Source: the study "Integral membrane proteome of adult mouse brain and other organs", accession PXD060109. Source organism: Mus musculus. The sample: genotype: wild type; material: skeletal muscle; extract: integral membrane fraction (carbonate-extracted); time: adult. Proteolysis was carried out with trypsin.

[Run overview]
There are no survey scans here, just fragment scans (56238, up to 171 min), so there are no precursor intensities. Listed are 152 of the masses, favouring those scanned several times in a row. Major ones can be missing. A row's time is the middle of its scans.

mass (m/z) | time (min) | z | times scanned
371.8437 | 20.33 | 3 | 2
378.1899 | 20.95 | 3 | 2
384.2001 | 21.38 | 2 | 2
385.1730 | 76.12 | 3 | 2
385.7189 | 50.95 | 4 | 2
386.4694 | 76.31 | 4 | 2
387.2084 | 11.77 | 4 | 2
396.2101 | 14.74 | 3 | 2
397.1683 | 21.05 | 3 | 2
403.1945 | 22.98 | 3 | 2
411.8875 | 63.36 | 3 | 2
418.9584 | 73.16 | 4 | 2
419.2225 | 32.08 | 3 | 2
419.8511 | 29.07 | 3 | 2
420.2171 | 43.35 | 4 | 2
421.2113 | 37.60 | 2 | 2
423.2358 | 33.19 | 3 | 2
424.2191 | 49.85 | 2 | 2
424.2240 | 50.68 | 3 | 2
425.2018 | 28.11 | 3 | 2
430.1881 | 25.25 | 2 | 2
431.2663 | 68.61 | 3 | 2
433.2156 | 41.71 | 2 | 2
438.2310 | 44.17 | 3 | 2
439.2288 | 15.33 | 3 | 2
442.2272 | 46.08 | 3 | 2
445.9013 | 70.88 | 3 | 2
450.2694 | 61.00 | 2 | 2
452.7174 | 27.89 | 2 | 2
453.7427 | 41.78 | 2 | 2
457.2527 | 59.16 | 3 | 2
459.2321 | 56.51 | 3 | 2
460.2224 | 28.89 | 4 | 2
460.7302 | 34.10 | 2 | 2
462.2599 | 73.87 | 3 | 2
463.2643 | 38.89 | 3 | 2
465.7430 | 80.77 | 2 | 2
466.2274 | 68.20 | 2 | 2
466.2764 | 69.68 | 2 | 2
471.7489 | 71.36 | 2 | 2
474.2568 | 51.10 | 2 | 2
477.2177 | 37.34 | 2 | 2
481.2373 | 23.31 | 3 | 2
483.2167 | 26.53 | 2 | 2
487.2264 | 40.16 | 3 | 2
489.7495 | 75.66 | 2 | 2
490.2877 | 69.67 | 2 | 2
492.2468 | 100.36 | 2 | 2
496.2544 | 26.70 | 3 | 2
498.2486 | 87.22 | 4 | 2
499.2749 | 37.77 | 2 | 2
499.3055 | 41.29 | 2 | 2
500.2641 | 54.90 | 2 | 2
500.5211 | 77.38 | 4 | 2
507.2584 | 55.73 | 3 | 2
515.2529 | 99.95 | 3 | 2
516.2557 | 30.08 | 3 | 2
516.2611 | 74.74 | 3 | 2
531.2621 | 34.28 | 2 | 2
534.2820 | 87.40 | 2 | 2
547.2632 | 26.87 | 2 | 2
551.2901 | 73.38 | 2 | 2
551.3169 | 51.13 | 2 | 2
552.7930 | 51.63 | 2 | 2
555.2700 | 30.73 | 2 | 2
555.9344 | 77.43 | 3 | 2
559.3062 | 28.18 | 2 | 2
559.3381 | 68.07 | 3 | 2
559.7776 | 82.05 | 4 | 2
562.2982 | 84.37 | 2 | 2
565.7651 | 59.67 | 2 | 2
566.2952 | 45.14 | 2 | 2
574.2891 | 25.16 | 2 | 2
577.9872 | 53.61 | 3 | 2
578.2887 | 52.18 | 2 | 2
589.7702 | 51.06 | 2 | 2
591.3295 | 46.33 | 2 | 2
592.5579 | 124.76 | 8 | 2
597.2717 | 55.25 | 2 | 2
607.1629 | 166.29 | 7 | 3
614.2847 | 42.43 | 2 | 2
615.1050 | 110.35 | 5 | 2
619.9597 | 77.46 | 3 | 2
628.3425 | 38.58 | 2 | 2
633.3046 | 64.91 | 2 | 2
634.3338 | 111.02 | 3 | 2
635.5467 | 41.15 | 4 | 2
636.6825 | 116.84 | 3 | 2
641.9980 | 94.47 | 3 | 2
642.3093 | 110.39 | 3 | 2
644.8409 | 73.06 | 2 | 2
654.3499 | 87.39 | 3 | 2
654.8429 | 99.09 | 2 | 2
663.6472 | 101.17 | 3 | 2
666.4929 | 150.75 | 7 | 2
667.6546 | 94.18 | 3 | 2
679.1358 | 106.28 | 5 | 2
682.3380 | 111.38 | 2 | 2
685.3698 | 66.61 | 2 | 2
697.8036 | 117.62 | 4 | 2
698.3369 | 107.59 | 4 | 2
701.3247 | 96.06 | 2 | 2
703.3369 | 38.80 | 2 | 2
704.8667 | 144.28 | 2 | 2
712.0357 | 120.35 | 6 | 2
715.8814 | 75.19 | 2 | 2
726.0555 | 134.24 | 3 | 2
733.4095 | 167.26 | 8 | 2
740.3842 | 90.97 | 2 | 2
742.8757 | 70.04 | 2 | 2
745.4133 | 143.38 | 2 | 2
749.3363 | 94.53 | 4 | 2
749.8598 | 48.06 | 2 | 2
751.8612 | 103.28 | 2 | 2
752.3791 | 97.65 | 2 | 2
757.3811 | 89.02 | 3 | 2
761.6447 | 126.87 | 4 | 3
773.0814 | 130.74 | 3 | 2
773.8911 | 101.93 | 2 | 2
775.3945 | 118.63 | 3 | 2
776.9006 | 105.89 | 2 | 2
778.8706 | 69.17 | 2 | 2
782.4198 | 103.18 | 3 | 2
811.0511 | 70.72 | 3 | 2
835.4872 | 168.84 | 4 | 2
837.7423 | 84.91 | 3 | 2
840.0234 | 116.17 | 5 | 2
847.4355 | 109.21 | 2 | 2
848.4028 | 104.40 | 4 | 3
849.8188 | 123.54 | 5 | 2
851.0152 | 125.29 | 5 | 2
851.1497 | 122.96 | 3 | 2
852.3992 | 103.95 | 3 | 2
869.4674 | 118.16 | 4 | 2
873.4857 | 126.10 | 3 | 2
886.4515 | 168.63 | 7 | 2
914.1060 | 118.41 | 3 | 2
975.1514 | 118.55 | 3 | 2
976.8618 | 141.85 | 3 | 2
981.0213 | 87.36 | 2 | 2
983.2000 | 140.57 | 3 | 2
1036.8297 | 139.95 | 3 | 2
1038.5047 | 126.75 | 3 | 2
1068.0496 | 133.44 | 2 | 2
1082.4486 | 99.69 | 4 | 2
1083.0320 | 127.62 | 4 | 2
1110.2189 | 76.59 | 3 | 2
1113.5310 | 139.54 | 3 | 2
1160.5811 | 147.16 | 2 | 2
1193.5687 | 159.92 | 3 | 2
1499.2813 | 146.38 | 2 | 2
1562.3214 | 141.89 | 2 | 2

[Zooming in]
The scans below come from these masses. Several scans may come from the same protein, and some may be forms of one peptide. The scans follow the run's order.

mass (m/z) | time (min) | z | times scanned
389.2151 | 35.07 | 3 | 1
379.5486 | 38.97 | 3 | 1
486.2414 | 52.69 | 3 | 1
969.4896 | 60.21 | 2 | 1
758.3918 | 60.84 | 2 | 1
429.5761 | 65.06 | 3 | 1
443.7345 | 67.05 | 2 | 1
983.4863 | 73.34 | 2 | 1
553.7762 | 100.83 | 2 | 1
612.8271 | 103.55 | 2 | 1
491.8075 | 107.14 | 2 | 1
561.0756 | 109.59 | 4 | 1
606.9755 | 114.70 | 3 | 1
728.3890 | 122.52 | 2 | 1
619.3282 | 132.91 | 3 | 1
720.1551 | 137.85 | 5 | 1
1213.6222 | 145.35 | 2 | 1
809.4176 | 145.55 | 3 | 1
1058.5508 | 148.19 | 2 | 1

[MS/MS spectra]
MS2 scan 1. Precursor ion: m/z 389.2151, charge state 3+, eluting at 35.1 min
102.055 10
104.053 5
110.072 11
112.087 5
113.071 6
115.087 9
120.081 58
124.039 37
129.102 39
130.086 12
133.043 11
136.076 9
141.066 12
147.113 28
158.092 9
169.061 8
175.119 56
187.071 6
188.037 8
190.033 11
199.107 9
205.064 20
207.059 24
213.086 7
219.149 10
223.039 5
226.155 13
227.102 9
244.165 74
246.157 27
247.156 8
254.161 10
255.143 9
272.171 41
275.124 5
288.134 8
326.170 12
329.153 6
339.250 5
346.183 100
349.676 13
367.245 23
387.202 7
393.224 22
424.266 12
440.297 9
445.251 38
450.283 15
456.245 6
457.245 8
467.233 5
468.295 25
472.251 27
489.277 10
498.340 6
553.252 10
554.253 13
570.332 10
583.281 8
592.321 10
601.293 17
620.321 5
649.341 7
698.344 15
Interpretation: RPLTPEAEPR
Confidence: 99%
From: Steryl-sulfatase (Sts, P50427)
Explained peaks: [(102.06, "imm(E)"), (112.09, "imm(R-17)"), (158.09, "y1-17"), (175.12, "y1"), (254.16, "b2"), (255.14, "y2-17"), (272.17, "y2"), (339.25, "a3"), (349.68, "y6^2"), (367.25, "b3"), (440.30, "a4"), (450.28, "b4-18"), (468.30, "b4"), (472.25, "y4"), (583.28, "y5-18"), (601.29, "y5"), (698.34, "y6")]

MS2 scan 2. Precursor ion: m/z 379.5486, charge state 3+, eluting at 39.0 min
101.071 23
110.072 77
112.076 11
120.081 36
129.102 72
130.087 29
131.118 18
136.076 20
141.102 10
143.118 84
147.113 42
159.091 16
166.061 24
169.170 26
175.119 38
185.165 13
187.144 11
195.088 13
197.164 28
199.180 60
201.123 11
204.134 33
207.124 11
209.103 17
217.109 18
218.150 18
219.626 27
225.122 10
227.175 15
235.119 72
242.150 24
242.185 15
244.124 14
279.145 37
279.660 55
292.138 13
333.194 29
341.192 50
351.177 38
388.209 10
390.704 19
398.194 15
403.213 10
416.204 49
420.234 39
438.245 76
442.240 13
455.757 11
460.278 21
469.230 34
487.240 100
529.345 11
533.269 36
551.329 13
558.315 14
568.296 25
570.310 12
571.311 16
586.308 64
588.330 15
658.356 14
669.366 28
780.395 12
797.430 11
Interpretation: LLTTEYLGAR
Confidence: 35%
From: Armadillo repeat containing 9 (Armc9, F7AY77), if the peptide is right
Explained peaks: [(136.08, "imm(Y)"), (175.12, "y1"), (199.18, "a2"), (227.18, "b2"), (558.32, "b5")]

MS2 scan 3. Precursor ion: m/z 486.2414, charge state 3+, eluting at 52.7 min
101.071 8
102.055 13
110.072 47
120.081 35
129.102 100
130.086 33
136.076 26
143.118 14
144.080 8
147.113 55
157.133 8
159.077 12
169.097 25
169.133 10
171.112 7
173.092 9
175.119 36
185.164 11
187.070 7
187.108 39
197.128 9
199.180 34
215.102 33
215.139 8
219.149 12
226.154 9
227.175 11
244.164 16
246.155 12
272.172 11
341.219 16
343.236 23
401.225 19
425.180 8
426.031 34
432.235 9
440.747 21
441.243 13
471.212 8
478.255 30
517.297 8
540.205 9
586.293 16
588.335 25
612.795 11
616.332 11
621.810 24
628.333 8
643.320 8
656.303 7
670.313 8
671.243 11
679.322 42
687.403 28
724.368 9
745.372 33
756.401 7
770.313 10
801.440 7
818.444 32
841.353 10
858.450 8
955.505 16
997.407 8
Interpretation: VDASEHMVASSPVK
Confidence: 99%
From: RIKEN cDNA 2310002L09 gene (2310002L09Rik, Q9D7L5)
Explained peaks: [(102.06, "imm(E)"), (110.07, "imm(H)"), (129.10, "y1-18"), (130.09, "y1-17"), (143.12, "int(VA-28)"), (147.11, "y1"), (159.08, "int(AS)"), (169.13, "int(PV-28)"), (171.11, "int(VA)"), (187.07, "int(DA)"), (187.11, "a2"), (197.13, "int(PV)"), (215.10, "b2"), (343.24, "y3"), (425.18, "int(ASEH)"), (478.26, "y9^2"), (517.30, "y5"), (586.29, "y11^2"), (588.34, "y6"), (621.81, "y12^2"), (670.31, "y13-18^2"), (679.32, "y13^2"), (687.40, "y7"), (770.31, "b7"), (818.44, "y8"), (955.51, "y9")]

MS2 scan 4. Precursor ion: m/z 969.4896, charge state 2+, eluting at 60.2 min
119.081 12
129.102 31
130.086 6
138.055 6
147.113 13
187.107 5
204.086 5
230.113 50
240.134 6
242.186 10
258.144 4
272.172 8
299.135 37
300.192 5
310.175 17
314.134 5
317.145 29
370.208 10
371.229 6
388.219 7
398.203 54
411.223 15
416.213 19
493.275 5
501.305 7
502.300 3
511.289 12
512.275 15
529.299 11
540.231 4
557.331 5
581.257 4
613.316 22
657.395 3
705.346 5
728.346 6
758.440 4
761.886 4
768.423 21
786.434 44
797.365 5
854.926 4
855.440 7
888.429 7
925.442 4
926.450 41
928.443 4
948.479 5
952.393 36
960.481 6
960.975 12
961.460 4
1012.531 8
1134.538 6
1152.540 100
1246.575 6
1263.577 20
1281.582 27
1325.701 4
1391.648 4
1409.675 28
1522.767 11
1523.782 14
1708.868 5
Interpretation: TQSVLKEPEPTDTTTYK
Confidence: 99%
From: NADH dehydrogenase [ubiquinone] flavoprotein 3, mitochondrial (Ndufv3, Q8BK30)
Explained peaks: [(129.10, "y1-18"), (130.09, "y1-17"), (147.11, "y1"), (187.11, "int(SV)"), (230.11, "b2"), (240.13, "int(KE-18)"), (242.19, "int(LK)"), (258.14, "int(KE)"), (299.14, "b3-18"), (300.19, "int(SVL)"), (310.18, "y2"), (314.13, "int(PTD)"), (317.15, "b3"), (371.23, "int(LKE)"), (388.22, "a4"), (398.20, "b4-18"), (411.22, "y3"), (416.21, "b4"), (501.31, "a5"), (511.29, "b5-18"), (512.28, "y4"), (529.30, "b5"), (540.23, "int(PEPTD)"), (613.32, "y5"), (657.40, "b6"), (705.35, "y12^2"), (728.35, "y6"), (758.44, "a7"), (761.89, "y13^2"), (768.42, "b7-18"), (786.43, "b7"), (854.93, "y15^2"), (926.45, "y8"), (960.48, "p-18^2"), (960.98, "p-17^2"), (1012.53, "b9"), (1134.54, "y10-18"), (1152.54, "y10"), (1263.58, "y11-18"), (1281.58, "y11"), (1391.65, "y12-18"), (1409.68, "y12"), (1522.77, "y13"), (1523.78, "y13 13C"), (1708.87, "y15")]

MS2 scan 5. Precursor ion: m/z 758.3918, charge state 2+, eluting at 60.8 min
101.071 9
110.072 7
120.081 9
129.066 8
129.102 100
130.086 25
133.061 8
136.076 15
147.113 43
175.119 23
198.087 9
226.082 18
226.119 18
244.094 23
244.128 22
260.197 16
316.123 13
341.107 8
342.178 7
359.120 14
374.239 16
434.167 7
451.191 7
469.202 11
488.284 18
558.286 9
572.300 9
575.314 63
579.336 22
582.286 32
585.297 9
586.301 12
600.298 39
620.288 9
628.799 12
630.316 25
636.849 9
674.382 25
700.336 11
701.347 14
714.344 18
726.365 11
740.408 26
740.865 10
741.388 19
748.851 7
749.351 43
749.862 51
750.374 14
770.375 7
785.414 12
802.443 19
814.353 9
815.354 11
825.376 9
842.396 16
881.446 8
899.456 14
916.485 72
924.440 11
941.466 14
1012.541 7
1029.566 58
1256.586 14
Interpretation: [Formyl]-SQDKLNQVSNNIK
Confidence: 85%
From: Very-long-chain 3-oxoacyl-CoA reductase (Hsd17b12, O70503)
Explained peaks: [(101.07, "imm(Q)"), (129.10, "y1-18"), (130.09, "y1-17"), (147.11, "y1"), (226.08, "b2-18"), (244.09, "b2"), (244.13, "int(DK)"), (260.20, "y2"), (316.12, "int(SNN)"), (341.11, "b3-18"), (342.18, "int(NQV)"), (359.12, "b3"), (374.24, "y3"), (469.20, "b4-18"), (488.28, "y4"), (558.29, "y5-17"), (572.30, "a5"), (575.31, "y5"), (579.34, "y10^2"), (582.29, "b5-18"), (600.30, "b5"), (620.29, "b11-17^2"), (628.80, "b11^2"), (636.85, "y11^2"), (674.38, "y6"), (714.34, "b6"), (785.41, "y7-17"), (802.44, "y7"), (825.38, "b7-17"), (842.40, "b7"), (899.46, "y8-17"), (916.49, "y8"), (924.44, "b8-17"), (941.47, "b8"), (1012.54, "y9-17"), (1029.57, "y9"), (1256.59, "b11")]

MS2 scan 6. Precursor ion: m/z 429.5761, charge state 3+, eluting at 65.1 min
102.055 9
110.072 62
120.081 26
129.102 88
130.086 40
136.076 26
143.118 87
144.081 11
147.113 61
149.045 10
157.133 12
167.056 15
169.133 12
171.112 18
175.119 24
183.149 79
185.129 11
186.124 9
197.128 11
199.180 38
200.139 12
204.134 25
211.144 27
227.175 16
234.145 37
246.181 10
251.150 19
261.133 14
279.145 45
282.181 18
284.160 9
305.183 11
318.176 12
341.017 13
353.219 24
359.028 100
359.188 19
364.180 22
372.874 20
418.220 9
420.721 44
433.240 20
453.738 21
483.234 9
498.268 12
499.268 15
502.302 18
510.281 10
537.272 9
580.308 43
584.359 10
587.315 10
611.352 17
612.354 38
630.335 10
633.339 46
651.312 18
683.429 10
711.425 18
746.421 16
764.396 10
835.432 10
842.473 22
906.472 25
Interpretation: GLPIAAINDM[Oxidation]KK
Confidence: 99%
From: Mitochondrial pyruvate carrier 1 (Mpc1, P63030)
Explained peaks: [(129.10, "y1-18"), (130.09, "y1-17"), (143.12, "a2"), (147.11, "y1"), (171.11, "b2"), (282.18, "int(PIA)"), (353.22, "int(PIAA)"), (372.87, "y10^3"), (418.22, "y7^2"), (453.74, "y8^2"), (510.28, "y9^2"), (537.27, "y4"), (587.32, "y5-64"), (651.31, "y5"), (764.40, "y6"), (835.43, "y7"), (842.47, "y8-64"), (906.47, "y8")]

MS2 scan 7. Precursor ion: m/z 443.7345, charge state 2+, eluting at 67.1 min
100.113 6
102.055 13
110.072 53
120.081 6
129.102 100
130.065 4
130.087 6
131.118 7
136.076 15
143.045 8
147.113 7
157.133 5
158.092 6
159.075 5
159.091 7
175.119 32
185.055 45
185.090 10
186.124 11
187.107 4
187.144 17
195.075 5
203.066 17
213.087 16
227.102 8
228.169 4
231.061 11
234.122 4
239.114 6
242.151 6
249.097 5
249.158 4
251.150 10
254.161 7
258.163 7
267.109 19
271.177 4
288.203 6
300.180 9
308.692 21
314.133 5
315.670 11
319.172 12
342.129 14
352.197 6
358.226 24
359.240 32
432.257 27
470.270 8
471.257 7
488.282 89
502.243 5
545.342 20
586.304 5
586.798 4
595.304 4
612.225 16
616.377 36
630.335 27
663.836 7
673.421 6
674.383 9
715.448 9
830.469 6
Interpretation: [Formyl]-SPEIISGR
Confidence: 80%
Alternative assignments: S[Formyl]PEIISGR [5%]
Same sequence; the site is what is uncertain.
From: Mitochondrial pyruvate carrier 1 (Mpc1, P63030)
Explained peaks, assuming the first: [(102.06, "imm(E)"), (158.09, "y1-17"), (175.12, "y1"), (185.09, "a2"), (195.08, "b2-18"), (213.09, "b2"), (314.13, "a3"), (319.17, "y3"), (342.13, "b3"), (432.26, "y4"), (545.34, "y5"), (674.38, "y6")]

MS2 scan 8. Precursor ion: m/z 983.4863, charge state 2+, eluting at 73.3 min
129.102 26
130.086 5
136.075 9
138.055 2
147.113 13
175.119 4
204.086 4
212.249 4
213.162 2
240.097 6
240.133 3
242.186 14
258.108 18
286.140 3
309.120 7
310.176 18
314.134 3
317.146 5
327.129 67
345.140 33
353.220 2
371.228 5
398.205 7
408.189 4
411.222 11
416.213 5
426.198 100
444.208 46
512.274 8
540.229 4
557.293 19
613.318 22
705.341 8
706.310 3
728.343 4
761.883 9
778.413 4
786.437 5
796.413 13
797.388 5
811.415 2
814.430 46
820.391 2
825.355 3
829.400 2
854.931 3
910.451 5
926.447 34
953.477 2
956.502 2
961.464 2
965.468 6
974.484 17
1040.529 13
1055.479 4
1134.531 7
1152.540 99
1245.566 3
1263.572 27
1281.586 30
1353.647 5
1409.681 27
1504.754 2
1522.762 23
Against scan 4, this peptide measures about 27.99 Da heavier. The peaks in common include that scan's y8, y10, y11, y12, y12^2, y13, y13^2 and y15^2. Moved by the same mass: scan 4's b2 to 258.11, b3 to 345.14, b4 to 444.21, b5 to 557.29, b7 to 814.43.
Interpretation: [Formyl]-TQSVLKEPEPTDTTTYK
Confidence: 90%
From: NADH dehydrogenase [ubiquinone] flavoprotein 3, mitochondrial (Ndufv3, Q8BK30)
Explained peaks: [(129.10, "y1-18"), (130.09, "y1-17"), (136.08, "imm(Y)"), (147.11, "y1"), (213.16, "int(VL)"), (240.10, "b2-18"), (242.19, "int(LK)"), (258.11, "b2"), (310.18, "y2"), (314.13, "int(PTD)"), (317.15, "a3"), (327.13, "b3-18"), (345.14, "b3"), (353.22, "int(LKE-18)"), (371.23, "int(LKE)"), (411.22, "y3"), (416.21, "a4"), (426.20, "b4-18"), (444.21, "b4"), (512.27, "y4"), (540.23, "int(PEPTD)"), (557.29, "b5"), (613.32, "y5"), (705.34, "y12^2"), (728.34, "y6"), (761.88, "y13^2"), (786.44, "a7"), (796.41, "b7-18"), (811.42, "y14^2"), (814.43, "b7"), (820.39, "b15-17^2"), (829.40, "y7"), (854.93, "y15^2"), (926.45, "y8"), (974.48, "p-18^2"), (1040.53, "b9"), (1055.48, "y9"), (1134.53, "y10-18"), (1152.54, "y10"), (1263.57, "y11-18"), (1281.59, "y11"), (1353.65, "b12"), (1409.68, "y12"), (1504.75, "y13-18"), (1522.76, "y13")]

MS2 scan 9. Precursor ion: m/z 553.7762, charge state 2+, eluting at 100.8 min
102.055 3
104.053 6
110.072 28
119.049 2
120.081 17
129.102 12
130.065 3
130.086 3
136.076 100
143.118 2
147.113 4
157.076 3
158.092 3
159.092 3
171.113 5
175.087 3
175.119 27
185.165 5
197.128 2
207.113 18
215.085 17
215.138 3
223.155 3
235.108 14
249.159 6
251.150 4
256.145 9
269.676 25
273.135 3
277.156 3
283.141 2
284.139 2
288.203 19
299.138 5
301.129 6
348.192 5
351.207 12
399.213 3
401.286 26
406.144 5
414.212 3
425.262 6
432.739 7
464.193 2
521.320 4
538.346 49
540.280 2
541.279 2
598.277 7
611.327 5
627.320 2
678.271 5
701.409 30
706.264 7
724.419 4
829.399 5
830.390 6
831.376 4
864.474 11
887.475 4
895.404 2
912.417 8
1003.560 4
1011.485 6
Interpretation: C[Pyro-carbamidomethyl]VYYHILR
Confidence: 75%
From: Evolutionarily conserved signaling intermediate in Toll pathway, mitochondrial (Ecsit, Q9QZH6), if the peptide is right
Explained peaks: [(110.07, "imm(H)"), (136.08, "imm(Y)"), (158.09, "y1-17"), (175.12, "y1"), (215.09, "a2"), (223.16, "int(HI-28)"), (251.15, "int(HI)"), (269.68, "y4^2"), (273.14, "int(YH-28)"), (288.20, "y2"), (301.13, "int(YH)"), (351.21, "y5^2"), (401.29, "y3"), (406.14, "b3"), (414.21, "int(YHI)"), (432.74, "y6^2"), (464.19, "int(YYH)"), (521.32, "y4-17"), (538.35, "y4"), (678.27, "a5"), (701.41, "y5"), (706.26, "b5"), (864.47, "y6")]

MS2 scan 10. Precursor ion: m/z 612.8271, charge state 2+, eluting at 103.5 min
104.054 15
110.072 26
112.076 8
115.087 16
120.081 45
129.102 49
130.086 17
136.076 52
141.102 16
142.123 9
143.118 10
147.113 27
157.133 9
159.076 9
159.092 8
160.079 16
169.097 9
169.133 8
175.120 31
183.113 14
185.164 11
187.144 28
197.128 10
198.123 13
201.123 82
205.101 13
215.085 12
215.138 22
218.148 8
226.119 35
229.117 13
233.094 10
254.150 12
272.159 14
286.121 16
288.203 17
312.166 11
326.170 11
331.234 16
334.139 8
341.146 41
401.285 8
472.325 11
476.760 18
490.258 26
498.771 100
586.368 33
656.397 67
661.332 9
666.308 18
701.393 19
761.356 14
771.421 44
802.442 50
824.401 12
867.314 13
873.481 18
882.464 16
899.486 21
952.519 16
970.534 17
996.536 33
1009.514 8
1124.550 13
Interpretation: DLPQDPLDLAK
Confidence: 99%
From: Evolutionarily conserved signaling intermediate in Toll pathway, mitochondrial (Ecsit, Q9QZH6)
Explained peaks: [(129.10, "y1-18"), (130.09, "y1-17"), (147.11, "y1"), (201.12, "a2"), (218.15, "y2"), (229.12, "b2"), (326.17, "b3"), (331.23, "y3"), (341.15, "int(PQD)"), (490.26, "y9-17^2"), (498.77, "y9^2"), (656.40, "y6"), (666.31, "b6"), (771.42, "y7"), (882.46, "y8-17"), (899.49, "y8"), (996.54, "y9")]
Probable co-eluting peptide: MTAFDADDPATDNALLR, charge 3, m/z 612.95; its peaks: y1 175.12, b2 233.09, y2 288.20, y3 401.29, y4 472.33, y5 586.37, y6 701.39, y7 802.44, b8 867.31, y8 873.48, y9 970.53

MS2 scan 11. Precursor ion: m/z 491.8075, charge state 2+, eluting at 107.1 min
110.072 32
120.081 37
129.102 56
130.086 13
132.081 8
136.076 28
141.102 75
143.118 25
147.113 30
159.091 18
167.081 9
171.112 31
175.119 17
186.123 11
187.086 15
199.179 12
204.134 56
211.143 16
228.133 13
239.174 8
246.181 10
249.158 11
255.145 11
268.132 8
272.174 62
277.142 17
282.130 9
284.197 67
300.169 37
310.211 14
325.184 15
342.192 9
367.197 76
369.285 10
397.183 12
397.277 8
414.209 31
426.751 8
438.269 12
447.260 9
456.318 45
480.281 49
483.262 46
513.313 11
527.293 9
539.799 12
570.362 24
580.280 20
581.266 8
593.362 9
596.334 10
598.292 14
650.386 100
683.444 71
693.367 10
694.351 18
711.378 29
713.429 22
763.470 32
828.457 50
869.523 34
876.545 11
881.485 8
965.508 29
Interpretation: IWLNPLVK
Confidence: 99%
From: RIKEN cDNA 2310002L09 gene (2310002L09Rik, Q9D7L5)
Explained peaks: [(129.10, "y1-18"), (130.09, "y1-17"), (147.11, "y1"), (159.09, "imm(W)"), (246.18, "y2"), (272.17, "a2"), (300.17, "b2"), (310.21, "int(PLV)"), (426.75, "y7-17^2"), (438.27, "int(LNPL)"), (456.32, "y4"), (527.29, "b4"), (570.36, "y5"), (683.44, "y6"), (869.52, "y7")]
Probable co-eluting peptide: GNKNPSLLGILYGK, charge 3, m/z 491.95; its peaks: y2 204.13, y3 367.20, b4 414.21, y4 480.28, y5 593.36, b6 598.29, y6 650.39, b7 711.38, y7 763.47, b9 881.49

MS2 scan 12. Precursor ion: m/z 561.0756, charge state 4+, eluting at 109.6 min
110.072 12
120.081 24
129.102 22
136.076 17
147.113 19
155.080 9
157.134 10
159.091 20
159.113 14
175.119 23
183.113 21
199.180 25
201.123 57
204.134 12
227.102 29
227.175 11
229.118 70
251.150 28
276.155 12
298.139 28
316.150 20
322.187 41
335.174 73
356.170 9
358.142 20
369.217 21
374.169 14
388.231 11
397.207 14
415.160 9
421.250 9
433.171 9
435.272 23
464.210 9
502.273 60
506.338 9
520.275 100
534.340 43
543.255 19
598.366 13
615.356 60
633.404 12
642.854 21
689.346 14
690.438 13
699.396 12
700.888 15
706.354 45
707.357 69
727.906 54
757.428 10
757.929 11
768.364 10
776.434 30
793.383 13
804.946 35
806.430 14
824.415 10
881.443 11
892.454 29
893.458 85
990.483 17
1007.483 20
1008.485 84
Interpretation: LHALVVGPGLGRDDLLLNNVR
Confidence: 99%
From: ATP-dependent (S)-NAD(P)H-hydrate dehydratase (Naxd, Q9CZ42)
Explained peaks: [(110.07, "imm(H)"), (175.12, "y1"), (251.15, "b2"), (322.19, "b3"), (388.23, "y3"), (435.27, "b4"), (502.27, "y4"), (534.34, "b5"), (615.36, "y5"), (633.40, "b6"), (642.85, "y11^2"), (699.40, "y12^2"), (700.89, "b14^2"), (727.91, "y13^2"), (757.43, "b15^2"), (757.93, "b15^2 13C"), (776.43, "y14^2"), (804.95, "y15^2")]
Probable co-eluting peptide: IDSVWPFEK, charge 2, m/z 560.79; its peaks: y1 147.11, b2 229.12, y2 276.16, b3 316.15, y4 520.28, y5 706.35, y7 892.45, y8 1007.48

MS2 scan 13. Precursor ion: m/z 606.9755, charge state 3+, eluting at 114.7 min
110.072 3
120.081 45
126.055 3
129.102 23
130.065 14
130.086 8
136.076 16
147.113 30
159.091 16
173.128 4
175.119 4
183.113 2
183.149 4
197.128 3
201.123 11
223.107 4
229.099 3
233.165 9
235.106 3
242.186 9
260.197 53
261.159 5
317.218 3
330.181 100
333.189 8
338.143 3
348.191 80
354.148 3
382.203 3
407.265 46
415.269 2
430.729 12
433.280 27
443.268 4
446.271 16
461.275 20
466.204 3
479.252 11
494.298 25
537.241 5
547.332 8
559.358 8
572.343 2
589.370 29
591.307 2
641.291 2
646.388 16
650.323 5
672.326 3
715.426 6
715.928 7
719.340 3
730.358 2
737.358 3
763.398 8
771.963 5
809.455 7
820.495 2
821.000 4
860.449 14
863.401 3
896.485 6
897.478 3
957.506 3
Interpretation: EAHQALSWSYSILTGR
Confidence: 99%
From: RIKEN cDNA 2310002L09 gene (2310002L09Rik, Q9D7L5)
Explained peaks: [(110.07, "imm(H)"), (136.08, "imm(Y)"), (159.09, "imm(W)"), (175.12, "y1"), (333.19, "y3"), (338.14, "b3"), (446.27, "y4"), (466.20, "b4"), (537.24, "b5"), (559.36, "y5"), (646.39, "y6"), (650.32, "b6"), (719.34, "b7-18"), (737.36, "b7"), (809.46, "y7"), (896.49, "y8")]

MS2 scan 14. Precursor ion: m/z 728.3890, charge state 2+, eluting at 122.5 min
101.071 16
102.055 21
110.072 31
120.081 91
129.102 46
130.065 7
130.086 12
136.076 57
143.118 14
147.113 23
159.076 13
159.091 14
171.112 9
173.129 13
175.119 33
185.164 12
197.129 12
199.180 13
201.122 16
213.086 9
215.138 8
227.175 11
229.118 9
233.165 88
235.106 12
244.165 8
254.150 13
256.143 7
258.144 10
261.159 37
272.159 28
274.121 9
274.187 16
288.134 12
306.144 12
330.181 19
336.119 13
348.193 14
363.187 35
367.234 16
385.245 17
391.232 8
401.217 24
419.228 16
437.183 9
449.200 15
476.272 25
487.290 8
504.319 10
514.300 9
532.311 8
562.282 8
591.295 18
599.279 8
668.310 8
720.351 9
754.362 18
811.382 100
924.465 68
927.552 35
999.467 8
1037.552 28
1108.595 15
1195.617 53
Interpretation: LFSALLGYDISEK
Confidence: 99%
From: Popeye domain-containing protein 2 (Popdc2, Q9ES82)
Explained peaks: [(102.06, "imm(E)"), (120.08, "imm(F)"), (129.10, "y1-18"), (130.09, "y1-17"), (136.08, "imm(Y)"), (143.12, "int(LG-28)"), (147.11, "y1"), (159.08, "int(SA)"), (171.11, "int(LG)"), (173.13, "int(IS-28)"), (199.18, "int(LL-28)"), (201.12, "int(IS)"), (227.18, "int(LL)"), (229.12, "int(DI)"), (233.17, "a2"), (235.11, "int(FS)"), (254.15, "int(SAL-18)"), (258.14, "y2-18"), (261.16, "b2"), (272.16, "int(SAL)"), (288.13, "int(FSA-18)"), (306.14, "int(FSA)"), (330.18, "b3-18"), (336.12, "int(GYD)"), (348.19, "b3"), (363.19, "y3"), (385.25, "int(SALL)"), (391.23, "a4"), (401.22, "b4-18"), (419.23, "b4"), (449.20, "int(LGYD)"), (476.27, "y4"), (504.32, "a5"), (514.30, "b5-18"), (532.31, "b5"), (591.30, "y5"), (754.36, "y6"), (811.38, "y7"), (924.47, "y8"), (1037.55, "y9"), (1108.60, "y10"), (1195.62, "y11")]

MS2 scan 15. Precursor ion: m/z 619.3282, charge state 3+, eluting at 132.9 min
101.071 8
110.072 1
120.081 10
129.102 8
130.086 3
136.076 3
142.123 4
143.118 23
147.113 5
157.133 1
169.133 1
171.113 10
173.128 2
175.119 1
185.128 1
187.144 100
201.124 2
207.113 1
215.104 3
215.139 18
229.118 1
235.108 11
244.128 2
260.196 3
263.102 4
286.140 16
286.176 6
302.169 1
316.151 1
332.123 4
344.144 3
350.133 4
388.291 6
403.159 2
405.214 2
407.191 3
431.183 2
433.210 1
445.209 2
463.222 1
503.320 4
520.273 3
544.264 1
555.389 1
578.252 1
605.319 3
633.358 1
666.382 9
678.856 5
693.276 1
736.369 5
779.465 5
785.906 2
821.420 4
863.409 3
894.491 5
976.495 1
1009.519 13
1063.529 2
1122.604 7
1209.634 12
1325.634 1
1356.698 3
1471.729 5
Interpretation: TIAVDFSLDDIYDKIK
Confidence: 99%
From: Very-long-chain 3-oxoacyl-CoA reductase (Hsd17b12, O70503)
Explained peaks: [(120.08, "imm(F)"), (129.10, "y1-18"), (130.09, "y1-17"), (136.08, "imm(Y)"), (143.12, "int(AV-28)"), (147.11, "y1"), (157.13, "int(IA-28)"), (171.11, "int(AV)"), (173.13, "int(SL-28)"), (185.13, "int(IA)"), (187.14, "a2"), (201.12, "int(SL)"), (207.11, "int(FS-28)"), (215.10, "int(VD)"), (215.14, "b2"), (229.12, "int(LD)"), (235.11, "int(FS)"), (244.13, "int(DK)"), (260.20, "y2"), (263.10, "int(DF)"), (286.14, "int(AVD)"), (286.18, "b3"), (316.15, "int(SLD)"), (332.12, "int(DFS-18)"), (344.14, "int(LDD)"), (350.13, "int(DFS)"), (388.29, "y3"), (407.19, "int(YDK)"), (433.21, "int(AVDF)"), (463.22, "int(DFSL)"), (503.32, "y4"), (520.27, "int(IYDK)"), (605.32, "y10^2"), (666.38, "y5"), (678.86, "y11^2"), (736.37, "y12^2"), (779.47, "y6"), (785.91, "y13^2"), (821.42, "y14^2"), (894.49, "y7"), (1009.52, "y8"), (1122.60, "y9"), (1209.63, "y10"), (1356.70, "y11"), (1471.73, "y12")]

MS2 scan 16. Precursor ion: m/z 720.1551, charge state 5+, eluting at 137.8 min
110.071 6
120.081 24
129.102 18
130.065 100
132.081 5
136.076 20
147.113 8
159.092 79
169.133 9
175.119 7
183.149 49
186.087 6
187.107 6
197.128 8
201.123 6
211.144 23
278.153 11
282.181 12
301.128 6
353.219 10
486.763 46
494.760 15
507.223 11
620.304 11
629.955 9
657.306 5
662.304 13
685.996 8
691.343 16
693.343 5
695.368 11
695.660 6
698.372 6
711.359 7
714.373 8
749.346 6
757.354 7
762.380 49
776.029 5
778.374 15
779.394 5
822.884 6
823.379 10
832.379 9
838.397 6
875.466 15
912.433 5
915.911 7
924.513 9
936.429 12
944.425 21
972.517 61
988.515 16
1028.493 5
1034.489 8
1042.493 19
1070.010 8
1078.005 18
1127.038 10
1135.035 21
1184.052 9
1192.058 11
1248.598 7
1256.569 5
Interpretation: SKDFRDYLM[Oxidation]STHFWGPVANWGLPIAAINDMK
Confidence: 99%
From: Mitochondrial pyruvate carrier 1 (Mpc1, P63030)
Explained peaks: [(110.07, "imm(H)"), (120.08, "imm(F)"), (129.10, "y1-18"), (136.08, "imm(Y)"), (147.11, "y1"), (159.09, "imm(W)"), (169.13, "int(PV-28)"), (183.15, "int(LP-28)"), (186.09, "int(AN)"), (197.13, "int(PV)"), (211.14, "int(LP)"), (278.15, "y2"), (282.18, "int(PIA)"), (301.13, "int(NW)"), (353.22, "int(PIAA)"), (486.76, "y9^2"), (507.22, "y4"), (620.30, "y5"), (629.96, "b15^3"), (662.30, "b16^3"), (691.34, "y6"), (762.38, "y7"), (822.88, "b13^2"), (823.38, "b13^2 13C"), (875.47, "y8"), (915.91, "b14^2"), (944.43, "b15^2"), (972.52, "y9"), (1042.49, "b17^2"), (1078.01, "b18^2"), (1135.04, "b19^2"), (1256.57, "b21^2")]

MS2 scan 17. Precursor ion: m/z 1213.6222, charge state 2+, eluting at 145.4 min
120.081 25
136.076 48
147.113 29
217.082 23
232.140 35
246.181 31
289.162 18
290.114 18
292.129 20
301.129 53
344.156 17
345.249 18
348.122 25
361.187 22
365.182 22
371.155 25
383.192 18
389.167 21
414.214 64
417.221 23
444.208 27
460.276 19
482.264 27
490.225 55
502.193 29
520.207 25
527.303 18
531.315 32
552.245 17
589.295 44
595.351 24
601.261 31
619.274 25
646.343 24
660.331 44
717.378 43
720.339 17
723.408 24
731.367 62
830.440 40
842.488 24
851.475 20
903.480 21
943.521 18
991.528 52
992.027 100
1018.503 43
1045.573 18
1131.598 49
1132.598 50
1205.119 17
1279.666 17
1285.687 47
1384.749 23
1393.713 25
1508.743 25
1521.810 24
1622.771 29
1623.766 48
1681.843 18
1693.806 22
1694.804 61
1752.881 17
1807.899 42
Interpretation: NWLLFAC[Carbamidomethyl]HVTNEVAQLIQGGR
Confidence: 99%
From: Mitochondrial pyruvate carrier 1 (Mpc1, P63030)
Explained peaks: [(120.08, "imm(F)"), (232.14, "y2"), (289.16, "y3"), (301.13, "b2"), (414.21, "b3"), (417.22, "y4"), (444.21, "int(VTNE)"), (527.30, "b4"), (842.49, "y8"), (1205.12, "p-17^2"), (1285.69, "y12"), (1384.75, "y13"), (1521.81, "y14"), (1681.84, "y15"), (1752.88, "y16")]

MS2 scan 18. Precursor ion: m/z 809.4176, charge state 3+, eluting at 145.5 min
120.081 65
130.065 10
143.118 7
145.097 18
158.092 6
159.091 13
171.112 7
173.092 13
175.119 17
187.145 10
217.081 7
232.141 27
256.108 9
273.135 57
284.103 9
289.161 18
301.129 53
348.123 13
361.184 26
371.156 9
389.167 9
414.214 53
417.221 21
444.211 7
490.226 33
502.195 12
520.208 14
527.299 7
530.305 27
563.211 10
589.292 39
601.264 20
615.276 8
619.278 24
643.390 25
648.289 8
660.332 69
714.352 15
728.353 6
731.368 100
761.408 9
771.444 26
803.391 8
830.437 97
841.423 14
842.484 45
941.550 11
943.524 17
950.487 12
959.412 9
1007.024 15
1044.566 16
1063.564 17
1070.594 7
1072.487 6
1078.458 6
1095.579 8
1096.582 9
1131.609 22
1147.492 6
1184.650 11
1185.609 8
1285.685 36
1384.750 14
The same neutral mass as scan 17, at another charge and at about the same time. Shared peaks include that scan's b3, b4, y2, y3, y4, y8, y12 and y13.
Interpretation: NWLLFAC[Carbamidomethyl]HVTNEVAQLIQGGR
Confidence: 99%
From: Mitochondrial pyruvate carrier 1 (Mpc1, P63030)
Explained peaks: [(120.08, "imm(F)"), (143.12, "int(VA-28)"), (158.09, "y1-17"), (159.09, "imm(W)"), (171.11, "int(VA)"), (175.12, "y1"), (232.14, "y2"), (273.14, "a2"), (284.10, "b2-17"), (289.16, "y3"), (301.13, "b2"), (414.21, "b3"), (417.22, "y4"), (444.21, "int(VTNE)"), (527.30, "b4"), (530.31, "y5"), (643.39, "y6"), (761.41, "y14^2"), (771.44, "y7"), (841.42, "y15^2"), (842.48, "y8"), (941.55, "y9"), (950.49, "y17^2"), (1007.02, "y18^2"), (1063.56, "y19^2"), (1070.59, "y10"), (1184.65, "y11"), (1285.69, "y12"), (1384.75, "y13")]
Probable co-eluting peptide: TASEMVLADDNFSTIVAAVEEGR, charge 3, m/z 809.06; its peaks: b2 173.09, y3 361.18, b4 389.17, y4 490.23, b5 520.21, y5 589.29, b6 619.28, y6 660.33, y7 731.37, b8 803.39, y8 830.44, y9 943.52, y10 1044.57, b11 1147.49

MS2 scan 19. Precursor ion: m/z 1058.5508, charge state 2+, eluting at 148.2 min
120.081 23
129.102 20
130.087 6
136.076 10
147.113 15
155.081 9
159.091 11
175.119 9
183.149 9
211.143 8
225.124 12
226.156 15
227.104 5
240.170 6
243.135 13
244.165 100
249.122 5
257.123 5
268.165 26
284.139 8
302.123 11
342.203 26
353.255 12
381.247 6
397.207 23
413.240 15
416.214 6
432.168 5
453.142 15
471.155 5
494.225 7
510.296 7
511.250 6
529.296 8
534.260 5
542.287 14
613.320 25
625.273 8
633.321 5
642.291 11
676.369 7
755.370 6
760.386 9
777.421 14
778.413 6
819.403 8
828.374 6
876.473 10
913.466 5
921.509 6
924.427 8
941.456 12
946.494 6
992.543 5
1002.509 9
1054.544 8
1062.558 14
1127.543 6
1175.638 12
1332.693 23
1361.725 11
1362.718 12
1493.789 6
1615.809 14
Interpretation: LPGLENMWLWVTFLGDPK
Confidence: 99%
From: Glucose-6-phosphatase 3 (G6pc3, Q6NSQ9)
Explained peaks: [(120.08, "imm(F)"), (129.10, "y1-18"), (130.09, "y1-17"), (147.11, "y1"), (155.08, "int(PG)"), (159.09, "imm(W)"), (183.15, "a2"), (211.14, "b2"), (225.12, "int(LE-18)"), (226.16, "y2-18"), (240.17, "a3"), (243.14, "int(LE)"), (244.17, "y2"), (249.12, "int(TF)"), (268.17, "b3"), (353.26, "a4"), (381.25, "b4"), (397.21, "int(PGLE)"), (416.21, "y4"), (432.17, "int(NMW)"), (510.30, "b5"), (511.25, "int(PGLEN)"), (529.30, "y5"), (642.29, "int(PGLENM)"), (676.37, "y6"), (755.37, "b7"), (760.39, "y7-17"), (777.42, "y7"), (876.47, "y8"), (924.43, "b8-17"), (941.46, "b8"), (1054.54, "b9"), (1062.56, "y9"), (1175.64, "y10"), (1361.73, "y11"), (1362.72, "y11 13C")]

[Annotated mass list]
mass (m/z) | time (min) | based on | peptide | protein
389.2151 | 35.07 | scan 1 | RPLTPEAEPR | Sts
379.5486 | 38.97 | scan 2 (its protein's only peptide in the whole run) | LLTTEYLGAR (only a guess) | Armc9, if the peptide is right (rests on one peptide)
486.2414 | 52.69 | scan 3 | VDASEHMVASSPVK | RIKEN cDNA 2310002L09 gene (Q9D7L5)
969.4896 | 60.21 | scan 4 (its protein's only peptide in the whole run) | TQSVLKEPEPTDTTTYK | Ndufv3 (rests on one peptide)
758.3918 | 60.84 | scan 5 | [Formyl]-SQDKLNQVSNNIK | Hsd17b12
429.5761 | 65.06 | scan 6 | GLPIAAINDM[Oxidation]KK | Mpc1
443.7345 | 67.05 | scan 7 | [Formyl]-SPEIISGR (site uncertain) | Mpc1
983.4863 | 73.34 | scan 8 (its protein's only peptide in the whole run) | [Formyl]-TQSVLKEPEPTDTTTYK | Ndufv3 (rests on one peptide)
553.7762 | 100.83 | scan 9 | C[Pyro-carbamidomethyl]VYYHILR (uncertain) | Ecsit, if the peptide is right
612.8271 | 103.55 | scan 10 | DLPQDPLDLAK | Ecsit
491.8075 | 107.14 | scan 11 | IWLNPLVK | RIKEN cDNA 2310002L09 gene (Q9D7L5)
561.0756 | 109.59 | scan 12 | LHALVVGPGLGRDDLLLNNVR | Naxd
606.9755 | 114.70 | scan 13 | EAHQALSWSYSILTGR | RIKEN cDNA 2310002L09 gene (Q9D7L5)
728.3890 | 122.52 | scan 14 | LFSALLGYDISEK | Popdc2
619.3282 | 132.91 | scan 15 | TIAVDFSLDDIYDKIK | Hsd17b12
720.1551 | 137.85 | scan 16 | SKDFRDYLM[Oxidation]STHFWGPVANWGLPIAAINDMK | Mpc1
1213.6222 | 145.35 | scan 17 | NWLLFAC[Carbamidomethyl]HVTNEVAQLIQGGR | Mpc1
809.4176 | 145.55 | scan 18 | NWLLFAC[Carbamidomethyl]HVTNEVAQLIQGGR | Mpc1
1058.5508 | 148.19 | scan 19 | LPGLENMWLWVTFLGDPK | G6pc3

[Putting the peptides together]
- Scans 3, 11 and 13: 3 peptides of RIKEN cDNA 2310002L09 gene (2310002L09Rik, Q9D7L5). These scans cover residues 49-62 and 145-168 of its 217 residues.
- Scans 5 and 15: 2 peptides of Very-long-chain 3-oxoacyl-CoA reductase (Hsd17b12, O70503). These scans cover residues 83-95 and 104-119 of its 312 residues.
- Scans 6, 7, 16, 17 and 18: 4 peptides of Mitochondrial pyruvate carrier 1 (Mpc1, P63030). These scans cover residues 15-54 and 77-97 of its 109 residues.